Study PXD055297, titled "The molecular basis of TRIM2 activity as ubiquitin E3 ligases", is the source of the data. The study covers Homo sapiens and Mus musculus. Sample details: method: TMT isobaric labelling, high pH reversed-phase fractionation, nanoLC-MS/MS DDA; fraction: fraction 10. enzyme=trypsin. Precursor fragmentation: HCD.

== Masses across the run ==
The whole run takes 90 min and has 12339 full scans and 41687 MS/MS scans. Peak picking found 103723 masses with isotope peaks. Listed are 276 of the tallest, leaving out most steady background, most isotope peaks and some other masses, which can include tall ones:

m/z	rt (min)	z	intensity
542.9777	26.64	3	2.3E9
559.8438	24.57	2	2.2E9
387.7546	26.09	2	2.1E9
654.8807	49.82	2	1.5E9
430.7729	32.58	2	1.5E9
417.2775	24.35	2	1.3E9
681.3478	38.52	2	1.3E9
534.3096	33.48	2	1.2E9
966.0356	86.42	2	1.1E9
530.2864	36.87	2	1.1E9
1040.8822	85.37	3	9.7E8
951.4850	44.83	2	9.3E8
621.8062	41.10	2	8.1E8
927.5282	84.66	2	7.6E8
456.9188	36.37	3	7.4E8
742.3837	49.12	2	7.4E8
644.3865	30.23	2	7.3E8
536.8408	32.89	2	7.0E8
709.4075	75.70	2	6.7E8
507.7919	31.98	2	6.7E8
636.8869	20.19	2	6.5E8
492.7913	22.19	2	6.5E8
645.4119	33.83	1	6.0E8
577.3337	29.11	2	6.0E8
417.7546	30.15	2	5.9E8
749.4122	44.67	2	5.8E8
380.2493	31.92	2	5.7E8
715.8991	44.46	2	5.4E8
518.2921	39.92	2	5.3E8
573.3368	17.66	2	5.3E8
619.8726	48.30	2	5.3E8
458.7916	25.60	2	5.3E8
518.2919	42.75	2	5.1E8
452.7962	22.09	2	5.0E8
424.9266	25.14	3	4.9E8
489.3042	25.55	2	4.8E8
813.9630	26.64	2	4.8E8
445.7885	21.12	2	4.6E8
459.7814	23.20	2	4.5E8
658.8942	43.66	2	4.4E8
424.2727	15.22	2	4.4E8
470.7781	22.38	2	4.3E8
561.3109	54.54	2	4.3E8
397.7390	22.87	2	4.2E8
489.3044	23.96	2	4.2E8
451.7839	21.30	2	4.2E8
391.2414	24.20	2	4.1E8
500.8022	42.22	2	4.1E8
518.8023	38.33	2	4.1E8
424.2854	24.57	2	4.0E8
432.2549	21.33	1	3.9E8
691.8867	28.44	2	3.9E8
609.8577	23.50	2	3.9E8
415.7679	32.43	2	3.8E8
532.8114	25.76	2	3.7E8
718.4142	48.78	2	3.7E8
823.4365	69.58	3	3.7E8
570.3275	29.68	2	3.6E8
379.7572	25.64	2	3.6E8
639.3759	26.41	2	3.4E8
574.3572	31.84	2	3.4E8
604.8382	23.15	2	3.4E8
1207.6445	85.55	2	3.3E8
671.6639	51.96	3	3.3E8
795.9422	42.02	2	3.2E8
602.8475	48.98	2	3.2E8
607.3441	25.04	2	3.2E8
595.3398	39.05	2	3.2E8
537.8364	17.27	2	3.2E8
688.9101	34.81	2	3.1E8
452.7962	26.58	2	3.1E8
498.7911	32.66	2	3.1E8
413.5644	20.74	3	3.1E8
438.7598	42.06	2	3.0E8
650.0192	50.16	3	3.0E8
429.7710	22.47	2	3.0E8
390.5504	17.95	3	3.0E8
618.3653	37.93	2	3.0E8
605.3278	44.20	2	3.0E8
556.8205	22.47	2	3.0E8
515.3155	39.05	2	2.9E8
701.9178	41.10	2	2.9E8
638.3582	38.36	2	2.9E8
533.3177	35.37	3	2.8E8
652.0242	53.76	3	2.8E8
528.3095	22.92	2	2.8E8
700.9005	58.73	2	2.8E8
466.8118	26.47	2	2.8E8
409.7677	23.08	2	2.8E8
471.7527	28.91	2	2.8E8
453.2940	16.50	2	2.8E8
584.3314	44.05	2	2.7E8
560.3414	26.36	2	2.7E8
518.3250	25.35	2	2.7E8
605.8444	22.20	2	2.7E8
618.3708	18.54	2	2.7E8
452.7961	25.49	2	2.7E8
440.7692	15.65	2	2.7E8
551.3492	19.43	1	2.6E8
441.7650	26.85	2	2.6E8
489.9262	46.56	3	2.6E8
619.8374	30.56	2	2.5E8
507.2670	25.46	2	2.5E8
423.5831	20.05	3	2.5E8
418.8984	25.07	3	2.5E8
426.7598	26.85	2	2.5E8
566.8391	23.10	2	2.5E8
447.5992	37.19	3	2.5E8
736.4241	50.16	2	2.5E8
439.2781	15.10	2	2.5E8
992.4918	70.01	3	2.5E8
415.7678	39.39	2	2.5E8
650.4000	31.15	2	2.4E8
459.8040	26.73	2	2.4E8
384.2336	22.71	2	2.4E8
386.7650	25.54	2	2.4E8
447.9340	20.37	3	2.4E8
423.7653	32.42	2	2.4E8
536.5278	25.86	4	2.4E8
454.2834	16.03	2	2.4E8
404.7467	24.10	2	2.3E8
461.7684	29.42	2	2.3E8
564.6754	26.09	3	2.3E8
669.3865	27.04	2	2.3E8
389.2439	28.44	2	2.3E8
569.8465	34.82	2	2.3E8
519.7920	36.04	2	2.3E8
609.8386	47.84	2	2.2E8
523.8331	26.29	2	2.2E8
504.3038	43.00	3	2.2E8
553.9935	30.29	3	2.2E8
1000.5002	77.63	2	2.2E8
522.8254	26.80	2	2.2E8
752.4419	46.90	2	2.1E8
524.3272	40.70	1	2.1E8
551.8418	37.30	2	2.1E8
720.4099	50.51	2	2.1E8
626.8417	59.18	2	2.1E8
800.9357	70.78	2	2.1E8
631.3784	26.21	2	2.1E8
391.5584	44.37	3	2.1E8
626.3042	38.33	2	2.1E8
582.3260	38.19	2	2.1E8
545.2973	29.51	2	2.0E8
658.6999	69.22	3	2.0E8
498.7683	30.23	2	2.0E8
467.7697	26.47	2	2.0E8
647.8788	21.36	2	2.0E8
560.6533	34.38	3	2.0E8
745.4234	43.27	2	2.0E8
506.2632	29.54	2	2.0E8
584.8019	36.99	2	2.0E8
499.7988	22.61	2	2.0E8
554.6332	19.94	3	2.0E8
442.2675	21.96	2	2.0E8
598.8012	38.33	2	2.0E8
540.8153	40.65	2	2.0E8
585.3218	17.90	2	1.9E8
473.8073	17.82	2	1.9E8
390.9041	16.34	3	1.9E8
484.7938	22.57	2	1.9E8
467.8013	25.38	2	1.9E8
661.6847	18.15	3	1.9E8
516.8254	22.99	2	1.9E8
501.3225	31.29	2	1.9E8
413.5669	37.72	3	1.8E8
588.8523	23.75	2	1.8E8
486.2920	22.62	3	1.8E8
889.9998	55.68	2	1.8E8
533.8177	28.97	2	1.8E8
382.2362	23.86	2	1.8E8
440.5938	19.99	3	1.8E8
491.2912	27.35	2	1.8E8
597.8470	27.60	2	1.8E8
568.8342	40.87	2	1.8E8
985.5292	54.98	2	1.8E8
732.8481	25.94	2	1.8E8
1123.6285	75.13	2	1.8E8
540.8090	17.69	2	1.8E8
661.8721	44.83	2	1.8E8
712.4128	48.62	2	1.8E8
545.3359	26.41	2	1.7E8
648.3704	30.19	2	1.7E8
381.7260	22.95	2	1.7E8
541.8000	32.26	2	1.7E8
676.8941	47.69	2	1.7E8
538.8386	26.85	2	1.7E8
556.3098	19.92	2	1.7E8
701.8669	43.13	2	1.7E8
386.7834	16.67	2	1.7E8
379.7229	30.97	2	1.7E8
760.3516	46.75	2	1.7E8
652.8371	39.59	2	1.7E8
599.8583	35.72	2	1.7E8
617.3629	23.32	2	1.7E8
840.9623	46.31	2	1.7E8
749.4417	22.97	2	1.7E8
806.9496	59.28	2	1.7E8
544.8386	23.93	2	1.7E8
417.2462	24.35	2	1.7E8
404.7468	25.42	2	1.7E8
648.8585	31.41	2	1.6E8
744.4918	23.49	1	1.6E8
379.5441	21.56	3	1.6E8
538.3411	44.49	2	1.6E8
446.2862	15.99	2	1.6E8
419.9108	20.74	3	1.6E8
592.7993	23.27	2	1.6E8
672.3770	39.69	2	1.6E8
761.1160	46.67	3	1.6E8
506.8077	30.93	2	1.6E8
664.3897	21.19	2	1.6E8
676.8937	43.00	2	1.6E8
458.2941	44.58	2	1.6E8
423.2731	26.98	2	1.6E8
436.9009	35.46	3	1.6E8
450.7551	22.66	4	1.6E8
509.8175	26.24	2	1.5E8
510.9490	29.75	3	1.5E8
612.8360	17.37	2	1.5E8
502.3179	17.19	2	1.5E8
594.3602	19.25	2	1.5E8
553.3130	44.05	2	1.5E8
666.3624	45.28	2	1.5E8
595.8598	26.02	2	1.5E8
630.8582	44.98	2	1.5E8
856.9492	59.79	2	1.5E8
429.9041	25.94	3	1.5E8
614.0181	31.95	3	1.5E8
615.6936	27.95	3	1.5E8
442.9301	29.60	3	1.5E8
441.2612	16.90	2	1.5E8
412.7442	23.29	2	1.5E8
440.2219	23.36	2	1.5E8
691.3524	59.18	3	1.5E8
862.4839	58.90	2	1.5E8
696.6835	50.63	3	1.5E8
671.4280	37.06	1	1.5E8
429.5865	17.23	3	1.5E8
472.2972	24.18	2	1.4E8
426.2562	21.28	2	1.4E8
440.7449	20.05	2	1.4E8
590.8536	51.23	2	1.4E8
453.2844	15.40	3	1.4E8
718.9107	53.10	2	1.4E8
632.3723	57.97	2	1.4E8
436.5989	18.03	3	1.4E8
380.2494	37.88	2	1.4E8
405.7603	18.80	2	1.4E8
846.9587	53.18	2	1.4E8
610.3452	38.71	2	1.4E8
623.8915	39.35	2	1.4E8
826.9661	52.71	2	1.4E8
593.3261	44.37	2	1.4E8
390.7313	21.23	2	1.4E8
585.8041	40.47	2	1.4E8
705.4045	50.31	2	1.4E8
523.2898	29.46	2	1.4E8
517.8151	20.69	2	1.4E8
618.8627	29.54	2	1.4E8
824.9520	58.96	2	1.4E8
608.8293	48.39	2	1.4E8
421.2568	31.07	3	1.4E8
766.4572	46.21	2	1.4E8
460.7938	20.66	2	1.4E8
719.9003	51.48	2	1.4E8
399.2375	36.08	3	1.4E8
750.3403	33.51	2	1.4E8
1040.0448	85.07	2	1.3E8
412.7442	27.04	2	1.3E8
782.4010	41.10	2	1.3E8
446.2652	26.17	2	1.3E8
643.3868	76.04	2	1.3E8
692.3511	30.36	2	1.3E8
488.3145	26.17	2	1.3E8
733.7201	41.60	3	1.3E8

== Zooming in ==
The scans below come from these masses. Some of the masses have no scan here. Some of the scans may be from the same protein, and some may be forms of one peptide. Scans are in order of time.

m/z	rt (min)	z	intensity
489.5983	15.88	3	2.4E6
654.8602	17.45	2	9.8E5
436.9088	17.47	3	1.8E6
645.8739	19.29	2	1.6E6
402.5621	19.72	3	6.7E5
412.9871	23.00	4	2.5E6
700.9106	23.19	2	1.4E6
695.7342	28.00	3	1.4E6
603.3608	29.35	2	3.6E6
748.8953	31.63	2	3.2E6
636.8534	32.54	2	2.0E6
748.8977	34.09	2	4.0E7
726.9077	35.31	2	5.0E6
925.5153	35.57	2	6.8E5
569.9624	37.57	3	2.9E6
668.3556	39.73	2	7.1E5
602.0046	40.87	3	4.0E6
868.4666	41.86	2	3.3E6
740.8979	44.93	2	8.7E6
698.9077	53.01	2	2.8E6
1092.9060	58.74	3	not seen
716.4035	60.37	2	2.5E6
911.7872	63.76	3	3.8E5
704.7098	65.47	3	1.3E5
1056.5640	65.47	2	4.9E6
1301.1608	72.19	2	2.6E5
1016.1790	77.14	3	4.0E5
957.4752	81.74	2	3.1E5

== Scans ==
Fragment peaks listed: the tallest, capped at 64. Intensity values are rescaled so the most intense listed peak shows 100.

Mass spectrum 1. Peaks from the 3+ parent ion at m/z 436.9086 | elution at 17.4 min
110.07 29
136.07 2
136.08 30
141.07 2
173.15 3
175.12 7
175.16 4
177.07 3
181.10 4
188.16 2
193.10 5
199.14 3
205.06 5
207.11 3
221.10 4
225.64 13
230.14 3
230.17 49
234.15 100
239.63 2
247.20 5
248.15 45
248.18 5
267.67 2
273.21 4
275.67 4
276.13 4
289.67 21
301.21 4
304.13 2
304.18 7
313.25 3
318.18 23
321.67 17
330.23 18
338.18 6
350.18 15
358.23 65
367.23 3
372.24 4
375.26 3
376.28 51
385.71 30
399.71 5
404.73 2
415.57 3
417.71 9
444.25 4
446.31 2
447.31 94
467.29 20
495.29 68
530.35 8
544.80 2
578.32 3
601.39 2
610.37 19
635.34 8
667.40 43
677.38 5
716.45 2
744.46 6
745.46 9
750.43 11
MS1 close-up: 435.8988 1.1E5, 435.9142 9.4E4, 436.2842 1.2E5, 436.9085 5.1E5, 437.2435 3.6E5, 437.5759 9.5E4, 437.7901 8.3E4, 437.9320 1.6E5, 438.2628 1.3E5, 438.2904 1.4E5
Peptide call: (tmt)-QHM(ox)GYAK(tmt)
How sure: 99%
Protein: Luc7-like protein 3 (Luc7l3, Q5SUF2)
Matched peaks: H immonium = 110.07, Y immonium = 136.08, int(M(ox)G-CO) = 177.07, int(M(ox)G) = 205.06, whole tag = 230.17, b2-NH3^2 = 239.63, b2^2 = 248.15, b3^2 = 321.67, a1 = 330.23, b4^2 = 350.18, b1 = 358.23, y1 = 376.28, p-CH4SO^3 = 415.57, y2 = 447.31, a2 = 467.29, b2 = 495.29, y3 = 610.37, b4-CH4SO = 635.34, y4 = 667.40, y5-CH4SO = 750.43

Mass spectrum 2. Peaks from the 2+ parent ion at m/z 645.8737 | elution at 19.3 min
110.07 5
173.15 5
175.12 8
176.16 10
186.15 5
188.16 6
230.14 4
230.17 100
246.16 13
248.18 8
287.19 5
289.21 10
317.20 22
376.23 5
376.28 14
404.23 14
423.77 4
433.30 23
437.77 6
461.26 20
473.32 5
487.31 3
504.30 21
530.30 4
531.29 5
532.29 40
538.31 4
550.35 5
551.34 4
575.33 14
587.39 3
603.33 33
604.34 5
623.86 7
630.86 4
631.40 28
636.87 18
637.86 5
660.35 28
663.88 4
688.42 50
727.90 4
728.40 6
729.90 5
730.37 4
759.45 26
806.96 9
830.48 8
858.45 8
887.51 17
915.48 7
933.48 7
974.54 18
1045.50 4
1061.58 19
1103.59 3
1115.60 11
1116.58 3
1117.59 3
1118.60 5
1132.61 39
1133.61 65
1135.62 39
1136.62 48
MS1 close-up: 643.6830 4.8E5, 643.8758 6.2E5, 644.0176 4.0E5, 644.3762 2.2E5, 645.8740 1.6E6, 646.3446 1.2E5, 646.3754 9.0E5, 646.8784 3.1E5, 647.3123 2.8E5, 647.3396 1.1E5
Peptide call: (tmt)-SSGAAGPTGK(tmt)
How sure: 99%
Protein: Luc7-like protein 3 (Luc7l3, Q5SUF2)
Matched peaks: whole tag = 230.17, a1 = 289.21, b1 = 317.20, y1 = 376.28, b2 = 404.23, y2 = 433.30, b3 = 461.26, a4 = 504.30, b4 = 532.29, a5 = 575.33, b5 = 603.33, y4 = 631.40, p-H2O^2 = 636.87, b6 = 660.35, y5 = 688.42, y6 = 759.45, b8 = 858.45, y8 = 887.51, b9 = 915.48, y9 = 974.54

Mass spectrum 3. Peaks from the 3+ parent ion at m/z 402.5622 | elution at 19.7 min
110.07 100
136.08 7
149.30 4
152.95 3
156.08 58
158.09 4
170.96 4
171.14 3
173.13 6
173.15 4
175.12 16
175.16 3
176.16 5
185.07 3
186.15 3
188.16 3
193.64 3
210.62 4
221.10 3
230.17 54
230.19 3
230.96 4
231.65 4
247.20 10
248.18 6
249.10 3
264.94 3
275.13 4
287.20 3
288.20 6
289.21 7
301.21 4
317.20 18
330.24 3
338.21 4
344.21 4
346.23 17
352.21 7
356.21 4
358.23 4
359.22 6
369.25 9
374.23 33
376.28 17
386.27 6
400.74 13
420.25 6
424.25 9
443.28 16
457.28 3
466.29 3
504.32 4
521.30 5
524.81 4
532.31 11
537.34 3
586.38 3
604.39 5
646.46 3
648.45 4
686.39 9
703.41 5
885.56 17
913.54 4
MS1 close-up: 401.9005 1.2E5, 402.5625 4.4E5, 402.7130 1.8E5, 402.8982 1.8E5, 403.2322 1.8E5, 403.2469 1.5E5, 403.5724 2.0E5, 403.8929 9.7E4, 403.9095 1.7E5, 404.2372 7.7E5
Peptide call: (tmt)-RYPGPLHH
How sure: 95%
Protein: ELAV-like protein 4 (Elavl4, Q61701)
Matched peaks: H immonium = 110.07, Y immonium = 136.08, y1 = 156.08, b1^2 = 193.64, whole tag = 230.17, y2-H2O = 275.13, b4^2 = 352.21, b1 = 386.27, b5^2 = 400.74, b6^2 = 457.28, b2-NH3 = 532.31, b4-NH3 = 686.39, b4 = 703.41, a6 = 885.56, b6 = 913.54

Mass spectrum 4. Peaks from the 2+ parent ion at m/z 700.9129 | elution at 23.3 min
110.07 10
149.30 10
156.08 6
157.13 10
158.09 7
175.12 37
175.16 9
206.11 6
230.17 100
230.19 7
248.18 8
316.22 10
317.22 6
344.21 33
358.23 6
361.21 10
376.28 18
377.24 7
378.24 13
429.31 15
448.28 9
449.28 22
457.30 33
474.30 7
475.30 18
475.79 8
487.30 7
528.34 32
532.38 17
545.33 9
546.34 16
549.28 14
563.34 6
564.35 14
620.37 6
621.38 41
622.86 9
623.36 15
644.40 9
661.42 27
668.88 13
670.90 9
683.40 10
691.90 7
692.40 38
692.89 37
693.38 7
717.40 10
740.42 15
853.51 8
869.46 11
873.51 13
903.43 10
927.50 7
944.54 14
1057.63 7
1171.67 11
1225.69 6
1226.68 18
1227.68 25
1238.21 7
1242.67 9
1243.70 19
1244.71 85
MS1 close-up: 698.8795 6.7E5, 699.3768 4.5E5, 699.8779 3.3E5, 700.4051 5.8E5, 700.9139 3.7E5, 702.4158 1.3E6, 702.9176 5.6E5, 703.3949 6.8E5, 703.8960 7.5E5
Peptide call: (tmt)-NLAPDEK(tmt)R
How sure: 99%
Protein: Luc7-like protein 3 (Luc7l3, Q5SUF2)
Matched peaks: y1-NH3 = 158.09, y1 = 175.12, whole tag = 230.17, a1 = 316.22, b1 = 344.21, a2 = 429.31, b2 = 457.30, b3 = 528.34, y2 = 532.38, y3-NH3 = 644.40, y3 = 661.42, p-NH3^2 = 692.40, b5 = 740.42, b6 = 869.46, y5 = 873.51, y6-NH3 = 927.50, y6 = 944.54, y7 = 1057.63

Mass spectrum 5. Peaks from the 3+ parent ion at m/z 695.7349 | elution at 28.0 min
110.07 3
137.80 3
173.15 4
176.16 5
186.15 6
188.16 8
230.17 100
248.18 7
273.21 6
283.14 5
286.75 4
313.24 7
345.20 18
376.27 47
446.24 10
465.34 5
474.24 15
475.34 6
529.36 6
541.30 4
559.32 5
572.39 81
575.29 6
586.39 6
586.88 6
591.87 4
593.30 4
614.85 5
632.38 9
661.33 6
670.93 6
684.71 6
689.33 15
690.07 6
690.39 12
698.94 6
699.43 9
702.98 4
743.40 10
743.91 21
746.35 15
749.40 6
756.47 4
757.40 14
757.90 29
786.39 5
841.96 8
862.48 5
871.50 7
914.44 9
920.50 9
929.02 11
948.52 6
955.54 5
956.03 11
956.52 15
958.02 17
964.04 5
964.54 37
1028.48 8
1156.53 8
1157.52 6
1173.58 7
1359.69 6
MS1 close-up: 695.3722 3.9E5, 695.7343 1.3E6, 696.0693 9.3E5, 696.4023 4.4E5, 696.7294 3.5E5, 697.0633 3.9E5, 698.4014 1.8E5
Peptide call: (tmt)-DETNGPANQK(tmt)PVK(tmt)
How sure: 99%
Protein: REST corepressor 1 (Rcor1, Q8CFE3)
Matched peaks: whole tag = 230.17, int(PAN) = 283.14, b1 = 345.20, y1 = 376.27, a2 = 446.24, y4^2 = 465.34, b2 = 474.24, y2 = 475.34, y5^2 = 529.36, y3 = 572.39, b3 = 575.29, y6^2 = 586.39, y6^2 isotope = 586.88, a4 = 661.33, b4 = 689.33, y9^2 = 698.94, b5 = 746.35, b10^2 = 757.40, y12-NH3^2 = 862.48, b7 = 914.44, b8 = 1028.48, b9 = 1156.53

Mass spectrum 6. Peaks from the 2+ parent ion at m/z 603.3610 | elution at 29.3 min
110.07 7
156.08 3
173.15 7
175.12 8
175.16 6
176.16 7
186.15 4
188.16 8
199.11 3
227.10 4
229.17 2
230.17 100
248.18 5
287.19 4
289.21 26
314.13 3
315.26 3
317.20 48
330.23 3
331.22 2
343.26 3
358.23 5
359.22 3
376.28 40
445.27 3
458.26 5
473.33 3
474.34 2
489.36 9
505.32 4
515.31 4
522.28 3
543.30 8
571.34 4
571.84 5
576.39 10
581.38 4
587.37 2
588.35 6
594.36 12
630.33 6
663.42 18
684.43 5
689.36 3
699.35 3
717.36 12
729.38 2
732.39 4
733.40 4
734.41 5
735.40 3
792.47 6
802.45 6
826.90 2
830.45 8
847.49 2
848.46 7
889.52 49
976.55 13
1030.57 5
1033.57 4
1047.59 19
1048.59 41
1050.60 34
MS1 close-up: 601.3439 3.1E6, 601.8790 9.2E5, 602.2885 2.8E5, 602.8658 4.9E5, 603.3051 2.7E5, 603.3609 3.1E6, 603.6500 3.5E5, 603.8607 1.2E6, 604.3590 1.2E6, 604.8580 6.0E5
Peptide call: (tmt)-SPESSIK(tmt)
How sure: 70%
Other contenders: (tmt)-SPESSLK(tmt) 20%
The sequence fits with Ile and with Leu.
Protein: REST corepressor 1 (Rcor1, Q8CFE3)
Matched peaks, assuming the first: int(PE-CO) = 199.11, int(PE) = 227.10, whole tag = 230.17, a1 = 289.21, int(PES) = 314.13, b1 = 317.20, y1 = 376.28, y6^2 = 445.27, y2 = 489.36, a3 = 515.31, b3 = 543.30, y3 = 576.39, p-H2O^2 = 594.36, b4 = 630.33, y4 = 663.42, b5-H2O = 699.35, b5 = 717.36, y5 = 792.47, a6 = 802.45, b6 = 830.45, y6 = 889.52

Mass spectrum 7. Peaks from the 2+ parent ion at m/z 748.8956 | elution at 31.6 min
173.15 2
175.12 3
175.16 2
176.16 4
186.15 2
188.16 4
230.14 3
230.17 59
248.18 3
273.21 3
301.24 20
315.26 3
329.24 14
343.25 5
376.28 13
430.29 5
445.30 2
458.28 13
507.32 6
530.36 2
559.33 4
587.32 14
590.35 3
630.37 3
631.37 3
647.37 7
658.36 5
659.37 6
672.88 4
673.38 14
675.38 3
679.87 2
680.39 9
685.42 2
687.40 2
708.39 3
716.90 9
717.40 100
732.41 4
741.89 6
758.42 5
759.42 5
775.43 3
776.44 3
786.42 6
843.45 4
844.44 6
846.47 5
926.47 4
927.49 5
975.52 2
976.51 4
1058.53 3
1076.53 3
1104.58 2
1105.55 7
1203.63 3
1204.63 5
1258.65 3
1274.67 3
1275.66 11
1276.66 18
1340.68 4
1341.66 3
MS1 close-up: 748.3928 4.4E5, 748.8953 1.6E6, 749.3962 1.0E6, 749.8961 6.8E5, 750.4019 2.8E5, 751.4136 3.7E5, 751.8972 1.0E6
Peptide call: (tmt)-VEEAQGM(ox)MK(tmt)
How sure: 98%
Protein: Luc7-like protein 3 (Luc7l3, Q5SUF2)
Matched peaks: whole tag = 230.17, a1 = 301.24, b1 = 329.24, y1 = 376.28, a2 = 430.29, b2 = 458.28, y2 = 507.32, a3 = 559.33, b3 = 587.32, y3-CH4SO = 590.35, a4 = 630.37, y4-CH4SO = 647.37, b4 = 658.36, p-CH4SO^2 = 716.90, a5 = 758.42, y5-CH4SO = 775.43, b5 = 786.42, b6 = 843.45, y6-CH4SO = 846.47, b7-CH4SO = 926.47, y7-CH4SO = 975.52

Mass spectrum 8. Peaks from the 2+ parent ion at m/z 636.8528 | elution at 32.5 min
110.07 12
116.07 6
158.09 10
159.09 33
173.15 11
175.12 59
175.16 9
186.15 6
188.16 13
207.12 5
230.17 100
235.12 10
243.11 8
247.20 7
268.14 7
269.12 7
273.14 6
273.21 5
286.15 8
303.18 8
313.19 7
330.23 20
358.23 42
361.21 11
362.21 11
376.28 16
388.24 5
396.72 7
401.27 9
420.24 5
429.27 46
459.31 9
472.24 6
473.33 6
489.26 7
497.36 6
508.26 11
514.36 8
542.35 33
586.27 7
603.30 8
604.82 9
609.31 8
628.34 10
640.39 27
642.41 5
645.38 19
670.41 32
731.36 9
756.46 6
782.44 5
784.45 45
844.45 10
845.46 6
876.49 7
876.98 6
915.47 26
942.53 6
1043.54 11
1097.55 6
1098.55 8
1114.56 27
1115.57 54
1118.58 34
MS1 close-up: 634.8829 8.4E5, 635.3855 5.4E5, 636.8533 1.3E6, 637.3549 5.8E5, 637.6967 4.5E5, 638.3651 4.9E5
Peptide call: (tmt)-QAIQNWQR
How sure: 99%
Protein: F-box only protein 41 (Fbxo41, Q6NS60)
Matched peaks: y1-NH3 = 158.09, W immonium = 159.09, y1 = 175.12, whole tag = 230.17, int(QN) = 243.11, y2-NH3 = 286.15, y2 = 303.18, int(AIQ) = 313.19, a1 = 330.23, b1 = 358.23, a2 = 401.27, b2 = 429.27, a3 = 514.36, b3 = 542.35, y4-NH3 = 586.27, y4 = 603.30, p-NH3^2 = 628.34, b4 = 670.41, y5 = 731.36, a5 = 756.46, b5 = 784.45, y6 = 844.45, y7 = 915.47

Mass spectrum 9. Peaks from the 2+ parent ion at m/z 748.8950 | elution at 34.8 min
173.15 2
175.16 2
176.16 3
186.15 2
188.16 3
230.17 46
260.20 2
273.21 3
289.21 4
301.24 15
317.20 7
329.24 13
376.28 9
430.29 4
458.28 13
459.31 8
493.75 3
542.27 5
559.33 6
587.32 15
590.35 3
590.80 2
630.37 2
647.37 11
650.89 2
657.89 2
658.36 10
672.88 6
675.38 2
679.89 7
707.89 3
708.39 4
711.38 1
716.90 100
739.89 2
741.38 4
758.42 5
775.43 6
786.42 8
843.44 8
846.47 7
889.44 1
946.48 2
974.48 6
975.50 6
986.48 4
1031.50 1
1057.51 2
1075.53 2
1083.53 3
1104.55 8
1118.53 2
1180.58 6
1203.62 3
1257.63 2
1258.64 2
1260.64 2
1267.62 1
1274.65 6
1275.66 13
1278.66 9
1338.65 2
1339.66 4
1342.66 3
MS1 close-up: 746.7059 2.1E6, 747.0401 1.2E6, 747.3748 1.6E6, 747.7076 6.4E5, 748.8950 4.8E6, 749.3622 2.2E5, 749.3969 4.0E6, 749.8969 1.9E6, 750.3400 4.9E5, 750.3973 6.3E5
Same precursor as scan 7, but 3 min later. A modification may sit on another residue here, which would move the fragments between the two sites. The peaks in common include that scan's b1, b2, b3, b4, b5, b6 and y1.
Peptide call: (tmt)-VEEAQGMM(ox)K(tmt)
How sure: 95%
Protein: Luc7-like protein 3 (Luc7l3, Q5SUF2)
Matched peaks: whole tag = 230.17, a1 = 301.24, b1 = 329.24, y1 = 376.28, a2 = 430.29, b2 = 458.28, y2-CH4SO = 459.31, a3 = 559.33, b3 = 587.32, y3-CH4SO = 590.35, a4 = 630.37, y4-CH4SO = 647.37, b4 = 658.36, y4 = 711.38, p-CH4SO^2 = 716.90, p-H2O^2 = 739.89, a5 = 758.42, y5-CH4SO = 775.43, b5 = 786.42, b6 = 843.44, y6-CH4SO = 846.47, a7 = 946.48, b7 = 974.48, b8-CH4SO = 1057.51, y8-CH4SO = 1104.55

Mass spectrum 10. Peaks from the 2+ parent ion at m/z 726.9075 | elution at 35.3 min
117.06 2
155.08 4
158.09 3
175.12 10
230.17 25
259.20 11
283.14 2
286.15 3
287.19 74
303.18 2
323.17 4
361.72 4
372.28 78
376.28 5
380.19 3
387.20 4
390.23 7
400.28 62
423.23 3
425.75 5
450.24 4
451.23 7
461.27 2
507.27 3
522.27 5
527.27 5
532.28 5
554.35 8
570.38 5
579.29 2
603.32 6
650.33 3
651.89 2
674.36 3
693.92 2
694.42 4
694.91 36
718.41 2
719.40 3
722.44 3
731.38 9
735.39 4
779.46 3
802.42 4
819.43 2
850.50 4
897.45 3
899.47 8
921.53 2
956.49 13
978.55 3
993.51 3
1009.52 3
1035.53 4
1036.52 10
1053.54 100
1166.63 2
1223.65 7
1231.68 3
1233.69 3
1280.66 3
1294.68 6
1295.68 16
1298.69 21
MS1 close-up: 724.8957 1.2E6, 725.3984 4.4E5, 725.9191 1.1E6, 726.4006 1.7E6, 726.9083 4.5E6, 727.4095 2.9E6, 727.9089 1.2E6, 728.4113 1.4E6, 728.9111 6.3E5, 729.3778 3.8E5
Peptide call: (tmt)-GIPGPAGAAGATGAR
How sure: 99%
Protein: Collagen alpha-2(I) chain (Col1a2, Q01149)
Matched peaks: int(PG) = 155.08, y1-NH3 = 158.09, y1 = 175.12, whole tag = 230.17, a1 = 259.20, int(GPAG) = 283.14, y3-NH3 = 286.15, b1 = 287.19, y3 = 303.18, int(PGPA) = 323.17, a2 = 372.28, int(PGPAG) = 380.19, y4-NH3 = 387.20, b2 = 400.28, y11^2 = 450.24, int(PGPAGA) = 451.23, y13^2 = 527.27, y6 = 532.28, b4 = 554.35, y7 = 603.32, y8 = 674.36, b6 = 722.44, y9 = 731.38, b7 = 779.46, y10 = 802.42, b8 = 850.50, y11 = 899.47, b9 = 921.53, y12 = 956.49, b10 = 978.55, y13-H2O = 1035.53, y13-NH3 = 1036.52, y13 = 1053.54, y14 = 1166.63

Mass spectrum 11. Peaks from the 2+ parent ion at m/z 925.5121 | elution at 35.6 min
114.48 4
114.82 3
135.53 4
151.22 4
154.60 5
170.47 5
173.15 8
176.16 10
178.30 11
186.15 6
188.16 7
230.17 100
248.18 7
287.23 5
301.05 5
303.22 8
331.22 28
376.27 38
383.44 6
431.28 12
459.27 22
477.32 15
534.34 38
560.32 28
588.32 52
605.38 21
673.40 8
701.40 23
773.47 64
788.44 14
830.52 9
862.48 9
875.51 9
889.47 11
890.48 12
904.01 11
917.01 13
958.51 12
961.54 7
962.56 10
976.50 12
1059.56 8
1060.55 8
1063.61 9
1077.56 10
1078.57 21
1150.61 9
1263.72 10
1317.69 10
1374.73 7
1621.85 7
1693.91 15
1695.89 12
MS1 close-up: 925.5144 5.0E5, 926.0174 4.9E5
Peptide call: (tmt)-TQELSTSTPAAGTK(tmt)
How sure: 99%
Protein: Versican core protein (Vcan, Q62059)
Matched peaks: whole tag = 230.17, a1 = 303.22, b1 = 331.22, y1 = 376.27, a2 = 431.28, b2 = 459.27, y2 = 477.32, y3 = 534.34, a3 = 560.32, b3 = 588.32, y4 = 605.38, a4 = 673.40, b4 = 701.40, y6 = 773.47, b5 = 788.44, b6 = 889.47, b6 isotope = 890.48, p-NH3^2 = 917.01, b7-H2O = 958.51, y8 = 961.54, b7 = 976.50, b8-H2O = 1059.56, b8 = 1077.56, y12-NH3 = 1374.73

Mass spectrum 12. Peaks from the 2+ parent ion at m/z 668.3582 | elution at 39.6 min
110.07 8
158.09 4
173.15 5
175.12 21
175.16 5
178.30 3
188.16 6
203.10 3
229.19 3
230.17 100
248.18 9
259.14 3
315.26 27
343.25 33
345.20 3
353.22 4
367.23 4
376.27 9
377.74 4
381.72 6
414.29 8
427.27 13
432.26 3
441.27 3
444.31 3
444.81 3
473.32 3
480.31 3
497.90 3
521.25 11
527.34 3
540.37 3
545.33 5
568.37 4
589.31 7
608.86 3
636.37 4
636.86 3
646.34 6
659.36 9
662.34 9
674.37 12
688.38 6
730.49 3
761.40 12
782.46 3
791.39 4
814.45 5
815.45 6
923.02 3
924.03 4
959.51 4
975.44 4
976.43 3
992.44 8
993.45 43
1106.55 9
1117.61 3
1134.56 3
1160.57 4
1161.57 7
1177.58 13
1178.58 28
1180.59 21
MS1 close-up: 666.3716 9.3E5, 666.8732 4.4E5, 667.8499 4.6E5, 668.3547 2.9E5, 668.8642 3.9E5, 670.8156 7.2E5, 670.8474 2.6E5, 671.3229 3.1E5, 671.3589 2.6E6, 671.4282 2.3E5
Peptide call: (tmt)-LAMESPTTTR
How sure: 90%
Protein: a variant or close relative of Versican core protein (Vcan, Q62059)
Matched peaks: y1-NH3 = 158.09, y1 = 175.12, whole tag = 230.17, y2-NH3 = 259.14, a1 = 315.26, b1 = 343.25, b2 = 414.29, b3 = 545.33, p-H2O^2 = 659.36, y6 = 662.34, b4 = 674.37, b5 = 761.40, y7 = 791.39, b7 = 959.51, y9-NH3 = 976.43

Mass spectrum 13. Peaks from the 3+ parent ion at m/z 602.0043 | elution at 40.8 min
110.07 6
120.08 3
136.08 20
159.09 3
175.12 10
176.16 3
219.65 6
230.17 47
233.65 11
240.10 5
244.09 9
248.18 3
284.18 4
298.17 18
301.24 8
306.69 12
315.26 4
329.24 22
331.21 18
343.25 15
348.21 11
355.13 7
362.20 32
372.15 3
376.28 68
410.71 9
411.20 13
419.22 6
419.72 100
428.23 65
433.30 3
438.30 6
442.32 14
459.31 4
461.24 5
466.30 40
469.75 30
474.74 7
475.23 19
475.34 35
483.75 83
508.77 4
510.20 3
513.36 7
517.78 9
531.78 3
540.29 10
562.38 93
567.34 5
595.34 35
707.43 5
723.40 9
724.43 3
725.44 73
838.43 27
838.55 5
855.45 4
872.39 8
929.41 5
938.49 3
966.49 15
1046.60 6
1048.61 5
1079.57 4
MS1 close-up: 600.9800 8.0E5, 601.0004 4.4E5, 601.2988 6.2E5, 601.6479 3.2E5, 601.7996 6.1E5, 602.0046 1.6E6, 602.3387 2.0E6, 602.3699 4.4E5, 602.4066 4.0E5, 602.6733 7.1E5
Peptide call: (tmt)-VHEQDQLYSVK(tmt)
How sure: 99%
Protein: Paternally-expressed gene 3 protein (Peg3, Q3URU2)
Matched peaks: H immonium = 110.07, Y immonium = 136.08, whole tag = 230.17, b2^2 = 233.65, int(QD) = 244.09, b3^2 = 298.17, a1 = 301.24, b1 = 329.24, b4^2 = 362.20, int(QDQ) = 372.15, y1 = 376.28, b5-H2O^2 = 410.71, b5-NH3^2 = 411.20, b5^2 = 419.72, a2 = 438.30, b2 = 466.30, b6-H2O^2 = 474.74, b6-NH3^2 = 475.23, y2 = 475.34, b6^2 = 483.75, int(HEQD) = 510.20, b7-NH3^2 = 531.78, b7^2 = 540.29, y3 = 562.38, a3 = 567.34, b3 = 595.34, y4-H2O = 707.43, b4 = 723.40, y4 = 725.44, b5 = 838.43, a6 = 938.49, b6 = 966.49, b7 = 1079.57

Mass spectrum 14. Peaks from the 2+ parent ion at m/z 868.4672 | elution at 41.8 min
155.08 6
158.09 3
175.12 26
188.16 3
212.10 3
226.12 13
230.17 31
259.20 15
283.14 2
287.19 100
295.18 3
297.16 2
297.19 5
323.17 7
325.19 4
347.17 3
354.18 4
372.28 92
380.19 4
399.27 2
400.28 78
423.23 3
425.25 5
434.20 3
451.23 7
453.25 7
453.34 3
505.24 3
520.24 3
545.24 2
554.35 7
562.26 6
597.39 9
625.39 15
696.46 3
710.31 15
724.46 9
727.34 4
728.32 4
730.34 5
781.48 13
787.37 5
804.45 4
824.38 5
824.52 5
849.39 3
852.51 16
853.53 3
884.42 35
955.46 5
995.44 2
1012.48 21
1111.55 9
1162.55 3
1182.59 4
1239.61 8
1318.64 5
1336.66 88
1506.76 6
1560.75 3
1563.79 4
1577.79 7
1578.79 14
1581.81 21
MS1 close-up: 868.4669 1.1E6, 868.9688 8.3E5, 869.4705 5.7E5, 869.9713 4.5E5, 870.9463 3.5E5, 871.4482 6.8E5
Peptide call: (tmt)-GIPGAVGAPGPAGASGDR
How sure: 99%
Protein: Collagen alpha-2(I) chain (Col1a2, Q01149)
Matched peaks: int(PG) = 155.08, y1-NH3 = 158.09, y1 = 175.12, int(PGA) = 226.12, whole tag = 230.17, a1 = 259.20, int(GAPG) = 283.14, b1 = 287.19, int(PAGA) = 297.16, int(APGP) = 323.17, int(PGAV) = 325.19, y3 = 347.17, a2 = 372.28, int(PGPAG) = 380.19, b2 = 400.28, y4 = 434.20, int(PGPAGA) = 451.23, int(PGAVGA) = 453.25, y5 = 505.24, b4 = 554.35, y6 = 562.26, a5 = 597.39, b5 = 625.39, a6 = 696.46, b6 = 724.46, y8 = 730.34, b7 = 781.48, y9 = 787.37, b8 = 852.51, y10 = 884.42, y11 = 955.46, y12 = 1012.48, y13 = 1111.55, y14 = 1182.59, y15 = 1239.61, y16-H2O = 1318.64, y16 = 1336.66

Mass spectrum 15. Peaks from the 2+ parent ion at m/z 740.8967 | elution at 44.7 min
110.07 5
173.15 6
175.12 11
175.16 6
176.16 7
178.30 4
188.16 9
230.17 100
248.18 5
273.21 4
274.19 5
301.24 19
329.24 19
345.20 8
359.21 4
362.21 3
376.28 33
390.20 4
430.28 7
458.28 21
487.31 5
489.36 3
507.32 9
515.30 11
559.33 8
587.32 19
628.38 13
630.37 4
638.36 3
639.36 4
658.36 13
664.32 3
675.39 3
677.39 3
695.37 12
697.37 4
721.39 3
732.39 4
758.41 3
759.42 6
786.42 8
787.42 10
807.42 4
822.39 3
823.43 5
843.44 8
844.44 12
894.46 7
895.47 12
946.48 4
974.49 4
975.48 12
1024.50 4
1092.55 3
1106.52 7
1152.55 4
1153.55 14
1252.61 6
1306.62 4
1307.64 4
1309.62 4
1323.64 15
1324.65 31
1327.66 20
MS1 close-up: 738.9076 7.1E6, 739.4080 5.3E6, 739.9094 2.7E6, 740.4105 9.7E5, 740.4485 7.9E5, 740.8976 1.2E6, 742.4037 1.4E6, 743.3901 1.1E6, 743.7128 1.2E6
Against scan 9, the neutral mass is about 16.00 Da lighter. Recurring here: that scan's b1, b2, b3, b4, b5, b6, b7 and y1. Shifted by that mass: that scan's y4 to 695.37.
Peptide call: (tmt)-VEEAQGMMK(tmt)
How sure: 99%
Protein: Luc7-like protein 3 (Luc7l3, Q5SUF2)
Matched peaks: whole tag = 230.17, a1 = 301.24, b1 = 329.24, y1 = 376.28, a2 = 430.28, b2 = 458.28, y2 = 507.32, a3 = 559.33, b3 = 587.32, a4 = 630.37, y3 = 638.36, b4 = 658.36, y4 = 695.37, p-NH3^2 = 732.39, b5 = 786.42, y5 = 823.43, b6 = 843.44, a7 = 946.48, b7 = 974.49, y8 = 1152.55

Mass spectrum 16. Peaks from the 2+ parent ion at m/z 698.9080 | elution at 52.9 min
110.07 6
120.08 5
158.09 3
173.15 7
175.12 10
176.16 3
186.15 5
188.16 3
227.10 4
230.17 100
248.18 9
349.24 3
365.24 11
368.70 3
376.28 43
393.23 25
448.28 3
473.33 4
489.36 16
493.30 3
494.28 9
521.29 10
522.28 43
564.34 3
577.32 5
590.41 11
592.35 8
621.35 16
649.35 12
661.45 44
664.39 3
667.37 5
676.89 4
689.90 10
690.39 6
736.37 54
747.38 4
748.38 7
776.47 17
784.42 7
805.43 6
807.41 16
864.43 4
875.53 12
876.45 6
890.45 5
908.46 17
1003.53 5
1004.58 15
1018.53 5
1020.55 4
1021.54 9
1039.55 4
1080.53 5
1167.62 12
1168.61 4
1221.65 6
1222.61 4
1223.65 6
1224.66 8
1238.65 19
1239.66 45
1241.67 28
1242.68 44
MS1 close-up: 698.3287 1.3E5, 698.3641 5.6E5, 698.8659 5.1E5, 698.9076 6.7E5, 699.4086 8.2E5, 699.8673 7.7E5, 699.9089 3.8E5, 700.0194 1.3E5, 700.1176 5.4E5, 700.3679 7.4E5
Peptide call: (tmt)-YEVDATLK(tmt)
How sure: 99%
Protein: Collagen alpha-2(I) chain (Col1a2, Q01149)
Matched peaks: whole tag = 230.17, a1 = 365.24, y1 = 376.28, b1 = 393.23, y2 = 489.36, a2 = 494.28, b2 = 522.28, y3 = 590.41, b3 = 621.35, y4 = 661.45, p-H2O^2 = 689.90, b4 = 736.37, y5 = 776.47, b5 = 807.41, y6 = 875.53, b6-H2O = 890.45, b6 = 908.46, b7-H2O = 1003.53, y7 = 1004.58, b7 = 1021.54

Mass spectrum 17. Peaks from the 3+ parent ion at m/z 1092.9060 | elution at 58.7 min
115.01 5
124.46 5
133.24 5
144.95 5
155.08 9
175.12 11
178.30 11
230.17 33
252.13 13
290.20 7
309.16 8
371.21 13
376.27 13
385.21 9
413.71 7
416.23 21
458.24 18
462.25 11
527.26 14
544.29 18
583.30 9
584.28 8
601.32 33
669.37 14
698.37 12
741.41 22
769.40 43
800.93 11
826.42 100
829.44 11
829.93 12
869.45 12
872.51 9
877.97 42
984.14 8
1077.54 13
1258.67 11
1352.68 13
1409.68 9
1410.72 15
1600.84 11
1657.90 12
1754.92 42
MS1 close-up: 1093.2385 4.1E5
Peptide call: (tmt)-GEQGPAGPPGFQGLPGPSGTTGEVGK(tmt)PGER
How sure: 99%
Protein: Collagen alpha-2(I) chain (Col1a2, Q01149)
Matched peaks: int(GP) = 155.08, y1 = 175.12, whole tag = 230.17, int(GPP) = 252.13, int(GPPG) = 309.16, b2 = 416.23, y4 = 458.24, b3-NH3 = 527.26, b3 = 544.29, b4-H2O = 583.30, b4-NH3 = 584.28, b4 = 601.32, b5 = 698.37, a6 = 741.41, b6 = 769.40, y14^2 = 800.93, b7 = 826.42, y15^2 = 829.44, y16-NH3^2 = 869.45, y6 = 872.51, y16^2 = 877.97, b10 = 1077.54, b12 = 1352.68, b13 = 1409.68, y14 = 1600.84, y16 = 1754.92

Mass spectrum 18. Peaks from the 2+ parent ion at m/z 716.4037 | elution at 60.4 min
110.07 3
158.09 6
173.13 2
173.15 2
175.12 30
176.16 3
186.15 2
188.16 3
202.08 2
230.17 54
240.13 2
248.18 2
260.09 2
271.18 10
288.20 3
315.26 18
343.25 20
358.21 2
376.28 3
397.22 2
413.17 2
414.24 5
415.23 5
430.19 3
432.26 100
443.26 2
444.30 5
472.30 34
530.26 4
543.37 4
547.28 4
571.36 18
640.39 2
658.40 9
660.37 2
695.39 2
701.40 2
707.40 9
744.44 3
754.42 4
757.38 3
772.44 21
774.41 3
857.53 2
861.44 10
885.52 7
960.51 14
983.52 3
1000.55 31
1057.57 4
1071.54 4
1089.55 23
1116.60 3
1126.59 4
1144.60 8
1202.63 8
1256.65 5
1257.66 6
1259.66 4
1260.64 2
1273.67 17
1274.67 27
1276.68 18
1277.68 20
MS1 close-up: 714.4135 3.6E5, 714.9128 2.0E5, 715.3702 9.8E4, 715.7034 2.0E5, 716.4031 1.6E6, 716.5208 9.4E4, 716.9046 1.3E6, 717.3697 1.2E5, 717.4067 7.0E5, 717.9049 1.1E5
Peptide call: (tmt)-IEVSNLDGSLR
How sure: 99%
Protein: Low-density lipoprotein receptor-related protein 6 (Lrp6, O88572)
Matched peaks: y1-NH3 = 158.09, y1 = 175.12, int(SN) = 202.08, whole tag = 230.17, int(DGS) = 260.09, y2-NH3 = 271.18, y2 = 288.20, a1 = 315.26, b1 = 343.25, y3-NH3 = 358.21, y4-H2O = 414.24, y4-NH3 = 415.23, int(EVSN) = 430.19, y4 = 432.26, a2 = 444.30, b2 = 472.30, y5-NH3 = 530.26, a3 = 543.37, y5 = 547.28, b3 = 571.36, b4-H2O = 640.39, b4 = 658.40, y6 = 660.37, p-H2O^2 = 707.40, a5 = 744.44, b5-H2O = 754.42, y7-NH3 = 757.38, b5 = 772.44, y7 = 774.41, a6 = 857.53, y8 = 861.44, b6 = 885.52, y9 = 960.51, b7-NH3 = 983.52, b7 = 1000.55, b8 = 1057.57, y10-H2O = 1071.54, y10 = 1089.55, b9-H2O = 1126.59, b9 = 1144.60

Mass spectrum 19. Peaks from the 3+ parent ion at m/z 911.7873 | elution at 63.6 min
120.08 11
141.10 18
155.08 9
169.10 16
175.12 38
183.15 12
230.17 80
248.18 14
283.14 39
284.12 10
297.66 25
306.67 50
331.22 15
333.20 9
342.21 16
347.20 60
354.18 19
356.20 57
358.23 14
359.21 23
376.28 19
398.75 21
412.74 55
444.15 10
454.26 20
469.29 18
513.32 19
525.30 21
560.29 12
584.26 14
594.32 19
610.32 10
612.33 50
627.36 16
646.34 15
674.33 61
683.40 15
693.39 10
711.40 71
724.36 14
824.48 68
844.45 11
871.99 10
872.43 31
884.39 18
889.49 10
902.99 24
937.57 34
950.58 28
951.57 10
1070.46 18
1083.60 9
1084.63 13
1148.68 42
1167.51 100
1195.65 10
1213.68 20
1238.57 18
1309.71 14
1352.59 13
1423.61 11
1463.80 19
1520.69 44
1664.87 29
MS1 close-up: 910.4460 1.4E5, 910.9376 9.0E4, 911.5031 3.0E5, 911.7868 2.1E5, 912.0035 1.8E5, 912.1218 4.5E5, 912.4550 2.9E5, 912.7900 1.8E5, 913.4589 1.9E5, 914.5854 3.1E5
Peptide call: (tmt)-SHASVIIFEPANAPGEC(cam)SGYIER
How sure: 99%
Protein: Paternally-expressed gene 3 protein (Peg3, Q3URU2)
Matched peaks: F immonium = 120.08, int(PA-CO) = 141.10, int(PG) = 155.08, int(PA) = 169.10, y1 = 175.12, whole tag = 230.17, int(PAN) = 283.14, int(PGE) = 284.12, b4-H2O^2 = 297.66, b4^2 = 306.67, b5-H2O^2 = 347.20, y6-NH3^2 = 354.18, b5^2 = 356.20, b6^2 = 412.74, int(PGEC(cam)) = 444.15, b2 = 454.26, b7^2 = 469.29, b3 = 525.30, y10^2 = 584.26, b4-H2O = 594.32, b4 = 612.33, a5 = 683.40, b5-H2O = 693.39, b5 = 711.40, y6 = 724.36, b6 = 824.48, y7 = 884.39, b7 = 937.57, y9 = 1070.46, b8 = 1084.63, y10 = 1167.51, b9 = 1213.68, y12 = 1352.59, y13 = 1423.61, y14 = 1520.69
Looks chimeric with: (tmt)-EGSGNPTPLINPLAGR [z=2] - y5 = 513.32, b4 = 560.29, y6 = 627.36, b5 = 674.33, b7 = 872.43, y9 = 950.58, y11 = 1148.68, b10 = 1195.65, b11 = 1309.71, y15 = 1463.80

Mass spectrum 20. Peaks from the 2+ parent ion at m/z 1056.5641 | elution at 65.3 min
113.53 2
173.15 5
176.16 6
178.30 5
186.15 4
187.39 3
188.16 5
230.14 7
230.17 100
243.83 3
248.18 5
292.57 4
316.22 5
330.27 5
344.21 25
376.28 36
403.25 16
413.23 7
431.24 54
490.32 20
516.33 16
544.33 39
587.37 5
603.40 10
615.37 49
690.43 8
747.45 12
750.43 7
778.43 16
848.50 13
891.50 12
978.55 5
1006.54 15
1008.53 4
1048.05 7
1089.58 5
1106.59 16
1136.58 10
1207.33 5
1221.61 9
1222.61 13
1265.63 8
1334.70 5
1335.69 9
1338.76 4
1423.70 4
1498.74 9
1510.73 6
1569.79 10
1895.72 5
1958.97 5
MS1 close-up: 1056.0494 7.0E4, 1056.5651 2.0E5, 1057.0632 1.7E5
Peptide call: (tmt)-NSIAYLDEETGSLNK(tmt)
How sure: 99%
Protein: Collagen alpha-2(I) chain (Col1a2, Q01149)
Matched peaks: whole tag = 230.17, a1 = 316.22, b1 = 344.21, y1 = 376.28, a2 = 403.25, b2-H2O = 413.23, b2 = 431.24, y2 = 490.32, a3 = 516.33, b3 = 544.33, a4 = 587.37, y3 = 603.40, b4 = 615.37, y4 = 690.43, y5 = 747.45, a5 = 750.43, b5 = 778.43, y6 = 848.50, b6 = 891.50, b7 = 1006.54, p-NH3^2 = 1048.05, y8 = 1106.59, y9 = 1221.61, y9 isotope = 1222.61, y10 = 1334.70, y10 isotope = 1335.69

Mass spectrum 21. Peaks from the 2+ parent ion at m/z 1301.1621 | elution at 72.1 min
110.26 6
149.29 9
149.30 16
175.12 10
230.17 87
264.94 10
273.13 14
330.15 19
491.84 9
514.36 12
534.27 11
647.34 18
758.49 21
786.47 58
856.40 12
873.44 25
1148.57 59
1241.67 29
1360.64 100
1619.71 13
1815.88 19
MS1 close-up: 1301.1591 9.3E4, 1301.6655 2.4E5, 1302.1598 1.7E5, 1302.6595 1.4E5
Peptide call: (ac)-MVGVK(tmt)PVGSDPDFQPELSGAGSR
How sure: 90%
Protein: Thioredoxin-like protein 1 (Txnl1, Q8CDN6)
Matched peaks: y1 = 175.12, whole tag = 230.17, b2 = 273.13, b3 = 330.15, y6 = 534.27, y7 = 647.34, b5 = 786.47, y9-NH3 = 856.40, y9 = 873.44, y11 = 1148.57, b10 = 1241.67, y13 = 1360.64, y16 = 1619.71

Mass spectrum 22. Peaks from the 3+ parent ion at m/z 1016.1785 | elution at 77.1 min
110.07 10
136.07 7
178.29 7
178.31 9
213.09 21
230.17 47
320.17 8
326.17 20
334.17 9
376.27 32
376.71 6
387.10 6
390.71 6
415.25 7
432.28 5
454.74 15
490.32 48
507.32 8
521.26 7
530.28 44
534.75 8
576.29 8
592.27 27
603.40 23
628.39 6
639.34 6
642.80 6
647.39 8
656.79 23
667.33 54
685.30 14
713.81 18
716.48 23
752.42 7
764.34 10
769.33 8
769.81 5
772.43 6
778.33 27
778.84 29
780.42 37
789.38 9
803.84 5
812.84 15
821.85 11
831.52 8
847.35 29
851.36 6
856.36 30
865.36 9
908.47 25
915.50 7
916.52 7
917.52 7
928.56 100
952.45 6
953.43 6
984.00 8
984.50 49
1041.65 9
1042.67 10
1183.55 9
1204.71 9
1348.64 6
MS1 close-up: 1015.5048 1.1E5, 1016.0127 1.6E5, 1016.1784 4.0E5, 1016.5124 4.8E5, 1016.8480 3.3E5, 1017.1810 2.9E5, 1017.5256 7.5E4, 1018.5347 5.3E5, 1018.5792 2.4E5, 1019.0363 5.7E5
Peptide call: (tmt)-ANDHIQC(cam)DEGGESSIYIPDIINK(tmt)
How sure: 99%
Protein: Paternally-expressed gene 3 protein (Peg3, Q3URU2)
Matched peaks: H immonium = 110.07, Y immonium = 136.07, int(PD) = 213.09, whole tag = 230.17, int(IPD) = 326.17, b4^2 = 334.17, y1 = 376.27, b5^2 = 390.71, b2 = 415.25, b6^2 = 454.74, y2 = 490.32, b3 = 530.28, b7^2 = 534.75, b8^2 = 592.27, y3 = 603.40, a4 = 639.34, b9^2 = 656.79, b4 = 667.33, b10^2 = 685.30, b11^2 = 713.81, y4 = 716.48, a5 = 752.42, b12-H2O^2 = 769.33, b12-NH3^2 = 769.81, b12^2 = 778.33, b12^2 isotope = 778.84, b5 = 780.42, b13-H2O^2 = 812.84, b13^2 = 821.85, y5 = 831.52, b14-H2O^2 = 856.36, b14^2 = 865.36, b6 = 908.47, y6 = 928.56, y7 = 1041.65, y8 = 1204.71

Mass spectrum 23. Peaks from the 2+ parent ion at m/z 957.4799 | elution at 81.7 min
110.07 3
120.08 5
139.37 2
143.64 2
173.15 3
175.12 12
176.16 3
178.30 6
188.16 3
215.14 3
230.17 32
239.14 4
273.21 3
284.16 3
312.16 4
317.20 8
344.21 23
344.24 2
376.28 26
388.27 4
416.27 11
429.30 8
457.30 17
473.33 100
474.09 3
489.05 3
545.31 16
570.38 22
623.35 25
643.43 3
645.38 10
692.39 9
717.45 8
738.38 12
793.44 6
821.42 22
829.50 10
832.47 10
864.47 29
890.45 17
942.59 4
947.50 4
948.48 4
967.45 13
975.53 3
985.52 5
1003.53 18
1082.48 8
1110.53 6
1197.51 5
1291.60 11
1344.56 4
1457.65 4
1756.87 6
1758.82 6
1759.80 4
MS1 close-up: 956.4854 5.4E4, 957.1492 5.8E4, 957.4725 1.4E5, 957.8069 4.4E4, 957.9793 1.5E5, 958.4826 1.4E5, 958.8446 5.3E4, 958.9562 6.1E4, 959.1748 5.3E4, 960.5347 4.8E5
Peptide call: (tmt)-NLLFDDNDDFSTIR
How sure: 90%
Protein: Ubiquitin carboxyl-terminal hydrolase 40 (Usp40, Q8BWR4)
Matched peaks: F immonium = 120.08, y1 = 175.12, whole tag = 230.17, b1 = 344.21, a2 = 429.30, b2 = 457.30, b3 = 570.38, y5 = 623.35, b4 = 717.45, y6 = 738.38, b5 = 832.47, b6 = 947.50, p-H2O^2 = 948.48, y8 = 967.45, y9 = 1082.48, y10 = 1197.51, b9 = 1291.60, y11 = 1344.56, y12 = 1457.65

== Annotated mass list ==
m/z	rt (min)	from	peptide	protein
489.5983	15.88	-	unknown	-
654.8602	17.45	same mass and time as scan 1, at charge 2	(tmt)-QHM(ox)GYAK(tmt)	Luc7l3
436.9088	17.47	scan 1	(tmt)-QHM(ox)GYAK(tmt)	Luc7l3
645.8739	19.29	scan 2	(tmt)-SSGAAGPTGK(tmt)	Luc7l3
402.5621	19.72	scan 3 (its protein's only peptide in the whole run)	(tmt)-RYPGPLHH	Elavl4 (rests on one peptide)
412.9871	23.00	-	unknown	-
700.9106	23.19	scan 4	(tmt)-NLAPDEK(tmt)R	Luc7l3
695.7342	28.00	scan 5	(tmt)-DETNGPANQK(tmt)PVK(tmt)	Rcor1
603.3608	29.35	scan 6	(tmt)-SPESSIK(tmt) (I or L uncertain)	Rcor1
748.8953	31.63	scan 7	(tmt)-VEEAQGM(ox)MK(tmt)	Luc7l3
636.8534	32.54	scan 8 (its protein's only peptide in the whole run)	(tmt)-QAIQNWQR	Fbxo41 (rests on one peptide)
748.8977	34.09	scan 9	(tmt)-VEEAQGMM(ox)K(tmt)	Luc7l3
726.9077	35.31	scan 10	(tmt)-GIPGPAGAAGATGAR	Col1a2
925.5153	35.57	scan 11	(tmt)-TQELSTSTPAAGTK(tmt)	Vcan
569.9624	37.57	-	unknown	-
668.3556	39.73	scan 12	(tmt)-LAMESPTTTR	a variant or close relative of Vcan
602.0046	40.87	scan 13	(tmt)-VHEQDQLYSVK(tmt)	Peg3
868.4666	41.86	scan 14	(tmt)-GIPGAVGAPGPAGASGDR	Col1a2
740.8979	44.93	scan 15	(tmt)-VEEAQGMMK(tmt)	Luc7l3
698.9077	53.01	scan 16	(tmt)-YEVDATLK(tmt)	Col1a2
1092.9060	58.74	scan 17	(tmt)-GEQGPAGPPGFQGLPGPSGTTGEVGK(tmt)PGER	Col1a2
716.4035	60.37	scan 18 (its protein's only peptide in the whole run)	(tmt)-IEVSNLDGSLR	Lrp6 (rests on one peptide)
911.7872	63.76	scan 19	(tmt)-SHASVIIFEPANAPGEC(cam)SGYIER	Peg3
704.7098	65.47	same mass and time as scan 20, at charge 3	(tmt)-NSIAYLDEETGSLNK(tmt)	Col1a2
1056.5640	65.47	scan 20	(tmt)-NSIAYLDEETGSLNK(tmt)	Col1a2
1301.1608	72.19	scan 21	(ac)-MVGVK(tmt)PVGSDPDFQPELSGAGSR	Txnl1
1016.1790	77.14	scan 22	(tmt)-ANDHIQC(cam)DEGGESSIYIPDIINK(tmt)	Peg3
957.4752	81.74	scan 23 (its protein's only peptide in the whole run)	(tmt)-NLLFDDNDDFSTIR	Usp40 (rests on one peptide)

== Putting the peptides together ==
- Scans 1, 2, 4, 7, 9 and 15: 4 peptides of Luc7-like protein 3 (Luc7l3, Q5SUF2). These scans cover residues 17-24, 115-124, 152-160 and 216-222 of its 432 residues.
- Scans 5 and 6: 2 peptides of REST corepressor 1 (Rcor1, Q8CFE3). These scans cover residues 441-460 of its 480 residues.
- Scans 10, 14, 16, 17 and 20: 5 peptides of Collagen alpha-2(I) chain (Col1a2, Q01149). These scans cover residues 334-348, 550-579, 682-699, 1139-1146 and 1280-1294 of its 1372 residues.
- Scans 11 and 12: 2 peptides of Versican core protein (Vcan, Q62059) or of its close relatives.
- Scans 13, 19 and 22: 3 peptides of Paternally-expressed gene 3 protein (Peg3, Q3URU2). These scans cover residues 735-757, 1168-1178 and 1509-1531 of its 1571 residues.